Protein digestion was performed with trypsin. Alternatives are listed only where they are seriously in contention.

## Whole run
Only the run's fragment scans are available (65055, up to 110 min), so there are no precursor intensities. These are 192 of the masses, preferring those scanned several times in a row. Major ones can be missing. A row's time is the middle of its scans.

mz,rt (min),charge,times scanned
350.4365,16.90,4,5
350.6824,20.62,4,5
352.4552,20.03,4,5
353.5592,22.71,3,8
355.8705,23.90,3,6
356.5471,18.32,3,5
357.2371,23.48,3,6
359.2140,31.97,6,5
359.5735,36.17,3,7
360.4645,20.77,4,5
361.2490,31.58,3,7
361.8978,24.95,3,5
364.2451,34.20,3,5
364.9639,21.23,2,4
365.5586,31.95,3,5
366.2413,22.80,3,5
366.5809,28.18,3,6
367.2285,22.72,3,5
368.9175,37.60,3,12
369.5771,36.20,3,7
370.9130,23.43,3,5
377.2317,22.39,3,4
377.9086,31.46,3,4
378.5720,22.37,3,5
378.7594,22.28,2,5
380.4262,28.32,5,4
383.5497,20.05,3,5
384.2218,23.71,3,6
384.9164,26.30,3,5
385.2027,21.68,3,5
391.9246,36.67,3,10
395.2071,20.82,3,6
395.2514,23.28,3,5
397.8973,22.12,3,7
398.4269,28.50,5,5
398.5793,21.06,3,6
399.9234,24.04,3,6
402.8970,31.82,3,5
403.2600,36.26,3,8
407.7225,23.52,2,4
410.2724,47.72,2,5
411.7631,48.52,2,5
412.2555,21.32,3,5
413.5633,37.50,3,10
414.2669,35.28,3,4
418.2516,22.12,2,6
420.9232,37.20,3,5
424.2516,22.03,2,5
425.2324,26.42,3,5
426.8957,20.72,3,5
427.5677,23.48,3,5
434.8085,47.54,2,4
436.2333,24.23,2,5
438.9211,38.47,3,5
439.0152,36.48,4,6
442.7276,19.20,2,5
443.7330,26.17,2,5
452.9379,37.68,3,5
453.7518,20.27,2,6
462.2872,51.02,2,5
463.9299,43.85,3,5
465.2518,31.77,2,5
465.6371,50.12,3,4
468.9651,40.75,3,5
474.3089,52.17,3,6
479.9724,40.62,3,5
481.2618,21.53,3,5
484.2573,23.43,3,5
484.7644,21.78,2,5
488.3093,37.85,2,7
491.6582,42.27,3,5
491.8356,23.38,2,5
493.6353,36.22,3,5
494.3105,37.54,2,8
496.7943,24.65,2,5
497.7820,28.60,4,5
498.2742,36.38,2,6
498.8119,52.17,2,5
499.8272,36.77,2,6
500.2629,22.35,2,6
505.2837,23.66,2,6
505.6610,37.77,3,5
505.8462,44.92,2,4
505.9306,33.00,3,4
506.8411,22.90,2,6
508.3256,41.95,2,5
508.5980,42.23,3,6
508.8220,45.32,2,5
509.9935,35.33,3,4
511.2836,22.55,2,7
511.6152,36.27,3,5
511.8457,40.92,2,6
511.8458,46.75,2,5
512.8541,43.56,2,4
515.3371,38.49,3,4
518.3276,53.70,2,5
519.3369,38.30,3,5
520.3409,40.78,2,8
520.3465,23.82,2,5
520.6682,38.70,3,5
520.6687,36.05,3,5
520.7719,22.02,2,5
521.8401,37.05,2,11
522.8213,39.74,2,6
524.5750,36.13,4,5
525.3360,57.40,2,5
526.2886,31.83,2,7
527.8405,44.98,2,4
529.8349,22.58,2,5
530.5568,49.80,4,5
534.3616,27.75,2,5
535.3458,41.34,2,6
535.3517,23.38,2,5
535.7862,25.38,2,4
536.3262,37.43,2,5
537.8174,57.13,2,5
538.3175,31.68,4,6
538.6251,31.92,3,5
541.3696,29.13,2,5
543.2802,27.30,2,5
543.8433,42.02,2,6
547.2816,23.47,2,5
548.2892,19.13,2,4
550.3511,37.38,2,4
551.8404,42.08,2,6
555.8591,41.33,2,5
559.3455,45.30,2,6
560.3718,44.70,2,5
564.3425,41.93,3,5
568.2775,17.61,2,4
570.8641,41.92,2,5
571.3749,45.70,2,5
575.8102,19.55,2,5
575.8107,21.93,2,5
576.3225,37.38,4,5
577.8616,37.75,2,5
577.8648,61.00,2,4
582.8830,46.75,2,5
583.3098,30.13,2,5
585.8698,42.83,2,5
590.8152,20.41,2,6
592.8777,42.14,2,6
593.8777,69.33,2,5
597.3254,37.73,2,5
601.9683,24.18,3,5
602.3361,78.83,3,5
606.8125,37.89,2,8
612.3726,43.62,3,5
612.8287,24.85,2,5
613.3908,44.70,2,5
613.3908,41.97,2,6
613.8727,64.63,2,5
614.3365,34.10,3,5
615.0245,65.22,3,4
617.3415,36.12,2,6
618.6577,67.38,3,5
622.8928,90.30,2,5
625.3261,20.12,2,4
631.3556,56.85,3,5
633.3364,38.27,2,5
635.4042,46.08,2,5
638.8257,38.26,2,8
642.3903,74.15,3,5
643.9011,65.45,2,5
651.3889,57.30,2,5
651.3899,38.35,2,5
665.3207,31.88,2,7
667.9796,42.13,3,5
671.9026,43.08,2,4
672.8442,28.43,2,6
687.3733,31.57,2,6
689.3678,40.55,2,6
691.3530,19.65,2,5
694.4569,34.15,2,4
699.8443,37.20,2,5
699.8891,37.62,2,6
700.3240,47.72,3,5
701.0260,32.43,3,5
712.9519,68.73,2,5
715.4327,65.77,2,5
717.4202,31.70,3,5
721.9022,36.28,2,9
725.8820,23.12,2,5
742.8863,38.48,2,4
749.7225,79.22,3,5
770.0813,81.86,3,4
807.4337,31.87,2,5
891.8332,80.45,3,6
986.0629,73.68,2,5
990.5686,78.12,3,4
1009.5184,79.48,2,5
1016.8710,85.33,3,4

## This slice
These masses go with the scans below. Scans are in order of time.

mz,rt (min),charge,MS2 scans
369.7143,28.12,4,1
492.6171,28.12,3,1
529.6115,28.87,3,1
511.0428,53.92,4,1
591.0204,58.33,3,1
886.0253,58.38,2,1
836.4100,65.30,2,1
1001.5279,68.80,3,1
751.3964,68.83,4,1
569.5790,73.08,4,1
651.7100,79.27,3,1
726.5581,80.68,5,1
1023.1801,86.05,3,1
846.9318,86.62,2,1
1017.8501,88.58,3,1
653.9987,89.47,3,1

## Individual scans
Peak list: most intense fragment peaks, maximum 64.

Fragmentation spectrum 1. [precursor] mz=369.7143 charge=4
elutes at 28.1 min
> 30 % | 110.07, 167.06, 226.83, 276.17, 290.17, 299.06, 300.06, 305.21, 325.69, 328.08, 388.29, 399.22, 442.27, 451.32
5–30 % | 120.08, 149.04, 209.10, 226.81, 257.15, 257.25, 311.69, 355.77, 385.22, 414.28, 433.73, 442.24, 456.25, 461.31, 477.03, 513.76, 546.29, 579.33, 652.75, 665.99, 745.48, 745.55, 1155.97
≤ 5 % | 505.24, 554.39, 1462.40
Ion assignments: {"y1": 451.32, "b1": 442.27, "b2": 579.33, "b2++": 290.17, "b3++": 325.69, "b4++": 399.22, "b5++": 456.25, "a1": 414.28, "int HA": 209.10, "imm. H": 110.07, "imm. F": 120.08, "whole tag": 305.21}
ID: (+304.21)-HHAFNNK(+304.21), probability 0.99

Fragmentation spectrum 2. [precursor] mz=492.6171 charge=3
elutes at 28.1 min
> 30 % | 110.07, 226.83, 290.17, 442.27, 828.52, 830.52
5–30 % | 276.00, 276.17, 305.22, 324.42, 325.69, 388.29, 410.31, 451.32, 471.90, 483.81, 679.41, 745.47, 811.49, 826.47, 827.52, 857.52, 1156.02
The same neutral mass as scan 1, in a different charge state and at about the same time. The peaks in common include scan 1's b1, b2++, b3++ and y1.
Ion assignments: {"y1": 451.32, "y3": 679.41, "y4": 826.47, "b1": 442.27, "b2++": 290.17, "b3++": 325.69, "imm. H": 110.07, "whole tag": 305.22}
ID: (+304.21)-HHAFNNK(+304.21), probability 0.98

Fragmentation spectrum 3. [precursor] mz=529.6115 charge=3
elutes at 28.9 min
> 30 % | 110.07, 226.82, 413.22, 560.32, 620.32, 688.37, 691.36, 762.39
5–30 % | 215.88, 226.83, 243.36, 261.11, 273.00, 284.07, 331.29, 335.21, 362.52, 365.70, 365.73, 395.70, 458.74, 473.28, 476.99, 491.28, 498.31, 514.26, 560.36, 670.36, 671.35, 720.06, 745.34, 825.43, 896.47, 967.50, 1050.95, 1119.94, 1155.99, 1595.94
Ion assignments: {"y5": 473.28, "y6": 560.32, "y7": 688.37, "y8": 825.43, "y8++": 413.22, "y9": 896.47, "b2": 491.28, "b3": 620.32, "b4": 691.36, "b5": 762.39, "b7++": 514.26, "y7-H2O": 670.36, "y7-NH3": 671.35, "imm. H": 110.07}
ID: (+304.21)-DAEAAHQSGAGLR, probability 0.99

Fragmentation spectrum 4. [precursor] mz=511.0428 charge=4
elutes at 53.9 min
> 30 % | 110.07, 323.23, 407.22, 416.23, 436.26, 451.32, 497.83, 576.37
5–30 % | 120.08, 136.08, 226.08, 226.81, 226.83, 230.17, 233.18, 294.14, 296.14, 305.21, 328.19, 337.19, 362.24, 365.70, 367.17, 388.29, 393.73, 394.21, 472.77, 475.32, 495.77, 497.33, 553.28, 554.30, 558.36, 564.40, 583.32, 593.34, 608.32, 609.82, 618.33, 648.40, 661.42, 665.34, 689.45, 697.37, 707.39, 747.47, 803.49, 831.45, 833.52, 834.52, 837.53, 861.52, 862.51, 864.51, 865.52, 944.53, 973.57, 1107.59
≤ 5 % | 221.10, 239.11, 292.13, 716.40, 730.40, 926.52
Ion assignments: {"y1": 451.32, "y2": 564.40, "b3": 296.14, "b4": 367.17, "b6": 593.34, "b7": 730.40, "b7++": 365.70, "b8": 831.45, "b8++": 416.23, "b9": 944.53, "b9++": 472.77, "b10": 1107.59, "b10++": 554.30, "b11++": 618.33, "y3-NH3": 661.42, "y9-NH3++": 716.40, "y12-H2O++": 864.51, "b8-H2O++": 407.22, "b9-H2O": 926.52, "int HT-H2O": 221.10, "int HT": 239.11, "int YQ": 292.13, "imm. H": 110.07, "imm. Y": 136.08, "whole tag": 305.21}
ID: TGHALLHTLYQQNLK(+304.21), probability 0.99

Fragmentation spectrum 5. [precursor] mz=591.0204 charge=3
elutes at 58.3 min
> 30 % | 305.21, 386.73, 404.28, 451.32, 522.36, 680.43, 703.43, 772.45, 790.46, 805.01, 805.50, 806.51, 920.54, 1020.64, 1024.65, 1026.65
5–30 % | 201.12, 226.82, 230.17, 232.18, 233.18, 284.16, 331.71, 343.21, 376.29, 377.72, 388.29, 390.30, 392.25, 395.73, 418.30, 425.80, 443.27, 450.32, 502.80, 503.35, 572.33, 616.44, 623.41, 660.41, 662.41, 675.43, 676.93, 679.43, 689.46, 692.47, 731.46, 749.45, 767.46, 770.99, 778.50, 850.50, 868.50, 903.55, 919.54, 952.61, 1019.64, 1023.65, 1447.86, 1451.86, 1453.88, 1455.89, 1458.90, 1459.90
Ion assignments: {"y1": 451.32, "y2": 522.36, "y3": 623.41, "y4": 680.43, "y5": 767.46, "y6": 868.50, "b1": 392.25, "b4": 703.43, "b5": 790.46, "b6": 903.55, "y4-H2O": 662.41, "y4-H2O++": 331.71, "y5-H2O": 749.45, "y6-H2O": 850.50, "b3-H2O": 572.33, "b5-H2O": 772.45, "a4": 675.43, "whole tag": 305.21}
ID: (+304.21)-SPTISITSGTAK(+304.21), probability 0.99

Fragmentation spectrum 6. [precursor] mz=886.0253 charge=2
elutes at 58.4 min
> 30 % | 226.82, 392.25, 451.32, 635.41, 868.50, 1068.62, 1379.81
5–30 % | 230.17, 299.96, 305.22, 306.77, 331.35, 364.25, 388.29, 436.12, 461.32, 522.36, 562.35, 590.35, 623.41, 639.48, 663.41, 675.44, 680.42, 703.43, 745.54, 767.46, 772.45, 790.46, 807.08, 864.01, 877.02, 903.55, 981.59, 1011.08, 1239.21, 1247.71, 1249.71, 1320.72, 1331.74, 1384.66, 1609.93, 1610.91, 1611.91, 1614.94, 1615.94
The same neutral mass as scan 5, in a different charge state and at about the same time. Shared peaks include scan 5's b5, b6, y1, y2, y3, y4, y5 and y6.
Ion assignments: {"y1": 451.32, "y2": 522.36, "y3": 623.41, "y4": 680.42, "y5": 767.46, "y6": 868.50, "y7": 981.59, "y8": 1068.62, "y11": 1379.81, "b1": 392.25, "b3": 590.35, "b4": 703.43, "b5": 790.46, "b6": 903.55, "b11": 1320.72, "b5-H2O": 772.45, "a1": 364.25, "a3": 562.35, "a4": 675.44, "parent-H2O++": 877.02, "whole tag": 305.22}
ID: (+304.21)-SPTISITSGTAK(+304.21), probability 0.99

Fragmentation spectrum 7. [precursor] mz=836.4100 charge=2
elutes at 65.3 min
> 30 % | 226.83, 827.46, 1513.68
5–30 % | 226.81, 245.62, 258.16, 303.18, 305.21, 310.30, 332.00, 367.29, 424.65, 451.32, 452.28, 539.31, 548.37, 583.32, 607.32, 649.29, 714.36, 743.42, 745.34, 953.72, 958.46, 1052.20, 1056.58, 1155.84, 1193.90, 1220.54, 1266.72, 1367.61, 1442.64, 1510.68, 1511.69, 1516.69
Ion assignments: {"y2": 303.18, "y9": 958.46, "y11": 1220.54, "b1": 452.28, "b2": 583.32, "b3": 714.36, "whole tag": 305.21}
ID: (+304.21)-FMMGPSVGEEQR, probability 0.90

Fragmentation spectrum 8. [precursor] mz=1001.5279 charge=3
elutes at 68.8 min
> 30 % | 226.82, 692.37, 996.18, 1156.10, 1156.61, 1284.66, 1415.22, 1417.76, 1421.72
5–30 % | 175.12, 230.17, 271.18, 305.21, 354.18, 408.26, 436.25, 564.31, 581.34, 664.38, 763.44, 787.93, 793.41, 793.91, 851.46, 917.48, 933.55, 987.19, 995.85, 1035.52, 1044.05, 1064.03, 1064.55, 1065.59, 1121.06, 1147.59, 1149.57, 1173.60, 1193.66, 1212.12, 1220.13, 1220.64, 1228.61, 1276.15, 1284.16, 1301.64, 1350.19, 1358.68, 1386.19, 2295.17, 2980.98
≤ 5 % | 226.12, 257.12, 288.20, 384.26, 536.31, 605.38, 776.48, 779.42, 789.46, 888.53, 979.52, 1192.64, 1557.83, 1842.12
Ion assignments: {"y1": 175.12, "y2": 288.20, "y5": 605.38, "y7": 763.44, "y9": 933.55, "y11": 1192.64, "y13": 1417.76, "y15++": 851.46, "y17++": 979.52, "y20++": 1156.10, "y21++": 1220.13, "y22++": 1284.16, "b1": 436.25, "b2": 564.31, "b3": 692.37, "b5": 917.48, "b7": 1173.60, "b10++": 793.41, "b14++": 1035.52, "b15++": 1064.03, "y2-NH3": 271.18, "y3-NH3": 384.26, "y20-NH3++": 1147.59, "a1": 408.26, "a2": 536.31, "a3": 664.38, "parent-NH3+++": 995.85, "int QP": 226.12, "int QQ": 257.12, "int QQP": 354.18, "whole tag": 305.21, "b10++ iso1": 793.91, "parent-NH3+++ iso1": 996.18, "y20++ iso1": 1156.61, "y11 iso1": 1193.66, "y21++ iso1": 1220.64, "y22++ iso1": 1284.66}
ID: (+304.21)-MQQPQQQQQRPQQMGLGTGFIIR, probability 0.99

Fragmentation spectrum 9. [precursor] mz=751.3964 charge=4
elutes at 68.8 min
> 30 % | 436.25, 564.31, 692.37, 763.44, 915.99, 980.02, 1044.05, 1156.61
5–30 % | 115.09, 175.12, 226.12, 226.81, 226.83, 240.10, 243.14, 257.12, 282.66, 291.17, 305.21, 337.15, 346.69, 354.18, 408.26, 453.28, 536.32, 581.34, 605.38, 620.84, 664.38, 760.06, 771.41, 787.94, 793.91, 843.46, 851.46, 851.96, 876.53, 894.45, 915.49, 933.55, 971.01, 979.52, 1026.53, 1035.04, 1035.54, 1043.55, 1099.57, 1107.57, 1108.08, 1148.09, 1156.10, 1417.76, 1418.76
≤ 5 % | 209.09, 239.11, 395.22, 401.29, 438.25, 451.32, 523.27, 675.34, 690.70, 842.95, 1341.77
The same neutral mass as scan 8, in a different charge state and at about the same time. Recurring here: scan 8's y1, y5, y7, y9, y13, y15++, y17++ and y20++.
Ion assignments: {"y1": 175.12, "y3": 401.29, "y5": 605.38, "y7": 763.44, "y8": 876.53, "y9": 933.55, "y13": 1417.76, "y15++": 851.46, "y16++": 915.49, "y17++": 979.52, "y18++": 1043.55, "y19++": 1107.57, "y20++": 1156.10, "b1": 436.25, "b2": 564.31, "b3": 692.37, "y15-NH3++": 842.95, "y17-NH3++": 971.01, "y18-NH3++": 1035.04, "b3-NH3": 675.34, "b4-H2O": 771.41, "a1": 408.26, "a2": 536.32, "a3": 664.38, "int QP": 226.12, "int QQ": 257.12, "int QQP": 354.18, "whole tag": 305.21, "y15-NH3++ iso1": 843.46, "y15++ iso1": 851.96, "y16++ iso1": 915.99, "y17++ iso1": 980.02, "y18-NH3++ iso1": 1035.54, "y18++ iso1": 1044.05, "y13 iso1": 1418.76}
ID: (+304.21)-MQQPQQQQQRPQQMGLGTGFIIR, probability 0.99

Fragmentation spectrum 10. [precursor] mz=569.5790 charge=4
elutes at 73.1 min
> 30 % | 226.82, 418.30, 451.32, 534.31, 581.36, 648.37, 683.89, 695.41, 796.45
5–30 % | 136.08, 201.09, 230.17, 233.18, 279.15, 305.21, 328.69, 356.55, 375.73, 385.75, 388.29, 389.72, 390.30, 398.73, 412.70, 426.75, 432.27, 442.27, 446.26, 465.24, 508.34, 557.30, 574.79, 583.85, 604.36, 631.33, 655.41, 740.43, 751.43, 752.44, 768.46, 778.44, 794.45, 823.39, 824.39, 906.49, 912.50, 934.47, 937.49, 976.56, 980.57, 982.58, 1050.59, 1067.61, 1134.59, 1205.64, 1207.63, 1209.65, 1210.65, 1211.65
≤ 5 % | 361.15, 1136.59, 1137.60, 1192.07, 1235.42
Ion assignments: {"y1": 451.32, "y3++": 385.75, "y6": 1067.61, "y6++": 534.31, "y6+++": 356.55, "y7++": 583.85, "y8++": 648.37, "y9++": 683.89, "y10++": 740.43, "b1": 418.30, "b2": 581.36, "b3": 695.41, "b4": 796.45, "b6": 980.57, "y6-NH3": 1050.59, "b4-H2O": 778.44, "a1": 390.30, "a4": 768.46, "int AE": 201.09, "imm. Y": 136.08, "whole tag": 305.21}
ID: (+304.21)-IYNTLAEVPAEYRK(+304.21), probability 0.99

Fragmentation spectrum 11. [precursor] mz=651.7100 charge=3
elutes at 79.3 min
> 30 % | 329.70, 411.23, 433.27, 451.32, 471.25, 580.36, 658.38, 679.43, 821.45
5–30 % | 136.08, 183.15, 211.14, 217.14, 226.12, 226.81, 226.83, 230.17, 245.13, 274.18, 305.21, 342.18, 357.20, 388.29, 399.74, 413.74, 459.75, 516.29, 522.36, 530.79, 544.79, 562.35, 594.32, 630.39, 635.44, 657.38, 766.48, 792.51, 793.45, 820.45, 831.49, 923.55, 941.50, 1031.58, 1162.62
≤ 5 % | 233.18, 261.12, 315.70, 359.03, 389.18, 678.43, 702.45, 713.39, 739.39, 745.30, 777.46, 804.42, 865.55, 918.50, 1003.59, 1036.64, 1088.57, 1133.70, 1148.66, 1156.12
Ion assignments: {"y1": 451.32, "y2": 522.36, "y3": 635.44, "y4": 766.48, "y5": 865.55, "b4": 713.39, "b4++": 357.20, "b5++": 413.74, "b6": 941.50, "b6++": 471.25, "b7": 1088.57, "b7++": 544.79, "b8++": 594.32, "int ML-CO": 217.14, "int ML": 245.13, "whole tag": 305.21}
ID: (+304.21)-VHGDIDFVMLAK(+304.21), probability 0.99

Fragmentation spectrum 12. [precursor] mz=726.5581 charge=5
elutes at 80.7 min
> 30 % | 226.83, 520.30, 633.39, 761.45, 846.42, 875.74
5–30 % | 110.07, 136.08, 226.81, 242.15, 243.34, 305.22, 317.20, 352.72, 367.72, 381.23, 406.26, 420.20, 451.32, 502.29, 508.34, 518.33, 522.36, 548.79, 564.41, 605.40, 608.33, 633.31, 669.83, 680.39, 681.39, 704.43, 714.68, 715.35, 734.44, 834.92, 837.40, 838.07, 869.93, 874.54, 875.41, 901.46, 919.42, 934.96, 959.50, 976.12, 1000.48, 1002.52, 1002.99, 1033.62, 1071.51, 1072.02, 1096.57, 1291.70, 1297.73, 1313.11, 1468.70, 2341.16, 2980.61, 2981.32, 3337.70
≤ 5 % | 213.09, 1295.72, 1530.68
Ion assignments: {"y3": 420.20, "y5": 633.31, "y7": 846.42, "y8": 959.50, "y9": 1096.57, "y9++": 548.79, "y12++": 669.83, "y16++": 869.93, "y18++": 1002.99, "y19++": 1071.51, "y19+++": 714.68, "y23+++": 875.41, "b1": 406.26, "b2": 520.30, "b3": 633.39, "b4": 704.43, "b5": 761.45, "b6": 874.54, "y6-NH3": 715.35, "b2-H2O": 502.29, "a3": 605.40, "int LAG": 242.15, "imm. H": 110.07, "imm. Y": 136.08, "whole tag": 305.22, "y19++ iso1": 1072.02}
ID: (+304.21)-TNLAGLMDGYFHHEASIEGGQHLNVNVMNR, probability 0.99

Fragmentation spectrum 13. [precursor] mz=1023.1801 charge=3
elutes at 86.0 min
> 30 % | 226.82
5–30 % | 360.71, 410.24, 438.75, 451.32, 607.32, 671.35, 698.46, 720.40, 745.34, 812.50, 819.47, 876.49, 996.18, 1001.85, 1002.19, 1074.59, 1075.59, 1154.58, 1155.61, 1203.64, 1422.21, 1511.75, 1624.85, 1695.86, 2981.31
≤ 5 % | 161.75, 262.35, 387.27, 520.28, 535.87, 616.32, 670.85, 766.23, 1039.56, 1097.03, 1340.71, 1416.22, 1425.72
Ion assignments: {"y3": 387.27, "y6": 698.46, "y7": 812.50, "y9": 1074.59, "y10": 1203.64, "y11": 1340.71, "y11++": 670.85, "y13": 1511.75, "y14": 1624.85, "y15": 1695.86, "b3": 607.32, "b4": 720.40, "b5": 819.47, "b6": 876.49, "b7": 1039.56, "b8": 1154.58, "parent-CH4SO+++": 1001.85, "y11++ iso1": 671.35, "parent-CH4SO+++ iso1": 1002.19, "y9 iso1": 1075.59}
ID: (+304.21)-GMNLVGYDAM(+15.99)AIGNHEFDNPLTVLR, probability 0.99

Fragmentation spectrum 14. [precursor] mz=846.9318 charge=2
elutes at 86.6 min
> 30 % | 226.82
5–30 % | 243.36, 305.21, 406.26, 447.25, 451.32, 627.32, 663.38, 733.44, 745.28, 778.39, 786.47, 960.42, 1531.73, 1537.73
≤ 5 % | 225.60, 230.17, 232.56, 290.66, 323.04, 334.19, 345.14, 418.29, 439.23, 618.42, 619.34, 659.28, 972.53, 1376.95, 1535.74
Ion assignments: {"y5": 627.32, "y8": 960.42, "b1": 406.26, "b3": 618.42, "b4": 733.44, "whole tag": 305.21}
ID: (+304.21)-TVLDSMDGFFTR, probability 0.90

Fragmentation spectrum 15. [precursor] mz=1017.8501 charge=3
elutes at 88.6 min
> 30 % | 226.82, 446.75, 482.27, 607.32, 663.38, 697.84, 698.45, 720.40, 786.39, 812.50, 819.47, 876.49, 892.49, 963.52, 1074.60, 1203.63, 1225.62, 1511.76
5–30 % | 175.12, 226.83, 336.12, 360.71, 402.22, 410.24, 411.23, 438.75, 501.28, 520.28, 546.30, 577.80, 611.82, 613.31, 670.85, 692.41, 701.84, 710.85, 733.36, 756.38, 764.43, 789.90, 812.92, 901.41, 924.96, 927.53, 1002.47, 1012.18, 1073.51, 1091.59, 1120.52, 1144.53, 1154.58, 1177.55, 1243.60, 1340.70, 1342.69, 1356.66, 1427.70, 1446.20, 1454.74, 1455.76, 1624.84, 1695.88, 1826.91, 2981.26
Relative to scan 13, the neutral mass is about 15.99 Da lighter. The peaks in common include that scan's y6, y7, y10, y11, y11++, y13, y14 and y15.
Ion assignments: {"y1": 175.12, "y6": 698.45, "y7": 812.50, "y8": 927.53, "y10": 1203.63, "y11": 1340.70, "y11++": 670.85, "y12": 1454.74, "y13": 1511.76, "y13++": 756.38, "y14": 1624.84, "y14++": 812.92, "y15": 1695.88, "y16": 1826.91, "b3": 607.32, "b4": 720.40, "b5": 819.47, "b6": 876.49, "b8": 1154.58, "b9": 1225.62, "b10": 1356.66, "b11": 1427.70, "b15++": 924.96, "b18++": 1120.52, "b19++": 1177.55, "a4": 692.41, "parent-NH3+++": 1012.18, "int GYD": 336.12}
ID: (+304.21)-GMNLVGYDAMAIGNHEFDNPLTVLR, probability 0.99

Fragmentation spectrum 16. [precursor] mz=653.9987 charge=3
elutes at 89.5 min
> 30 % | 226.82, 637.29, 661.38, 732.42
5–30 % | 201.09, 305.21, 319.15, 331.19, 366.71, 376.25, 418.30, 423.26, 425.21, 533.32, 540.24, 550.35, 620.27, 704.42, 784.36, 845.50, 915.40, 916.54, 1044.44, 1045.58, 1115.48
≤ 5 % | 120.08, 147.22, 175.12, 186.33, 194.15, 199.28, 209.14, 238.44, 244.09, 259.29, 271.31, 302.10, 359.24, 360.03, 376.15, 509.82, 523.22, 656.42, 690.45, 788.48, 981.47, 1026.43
Ion assignments: {"y1": 175.12, "y3": 425.21, "y4": 540.24, "y5": 637.29, "y5++": 319.15, "y6": 784.36, "y7": 915.40, "y8": 1044.44, "y9": 1115.48, "b1": 418.30, "b2": 533.32, "b3": 661.38, "b4": 732.42, "b5": 845.50, "b6": 916.54, "b7": 1045.58, "y4-NH3": 523.22, "y5-NH3": 620.27, "y8-H2O": 1026.43, "a4": 704.42, "int AE": 201.09, "int DQ": 244.09, "int PDY": 376.15, "imm. F": 120.08, "whole tag": 305.21}
ID: (+304.21)-LDQALAEMFPDYSR, probability 0.99

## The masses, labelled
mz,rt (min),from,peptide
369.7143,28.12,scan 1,(+304.21)-HHAFNNK(+304.21)
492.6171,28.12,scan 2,(+304.21)-HHAFNNK(+304.21)
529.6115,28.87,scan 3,(+304.21)-DAEAAHQSGAGLR
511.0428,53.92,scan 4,TGHALLHTLYQQNLK(+304.21)
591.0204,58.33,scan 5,(+304.21)-SPTISITSGTAK(+304.21)
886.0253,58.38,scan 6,(+304.21)-SPTISITSGTAK(+304.21)
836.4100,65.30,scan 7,(+304.21)-FMMGPSVGEEQR
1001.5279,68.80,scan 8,(+304.21)-MQQPQQQQQRPQQMGLGTGFIIR
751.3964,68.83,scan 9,(+304.21)-MQQPQQQQQRPQQMGLGTGFIIR
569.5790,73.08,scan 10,(+304.21)-IYNTLAEVPAEYRK(+304.21)
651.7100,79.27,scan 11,(+304.21)-VHGDIDFVMLAK(+304.21)
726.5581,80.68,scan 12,(+304.21)-TNLAGLMDGYFHHEASIEGGQHLNVNVMNR
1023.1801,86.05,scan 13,(+304.21)-GMNLVGYDAM(+15.99)AIGNHEFDNPLTVLR
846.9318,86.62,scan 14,(+304.21)-TVLDSMDGFFTR
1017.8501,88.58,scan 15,(+304.21)-GMNLVGYDAMAIGNHEFDNPLTVLR
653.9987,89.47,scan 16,(+304.21)-LDQALAEMFPDYSR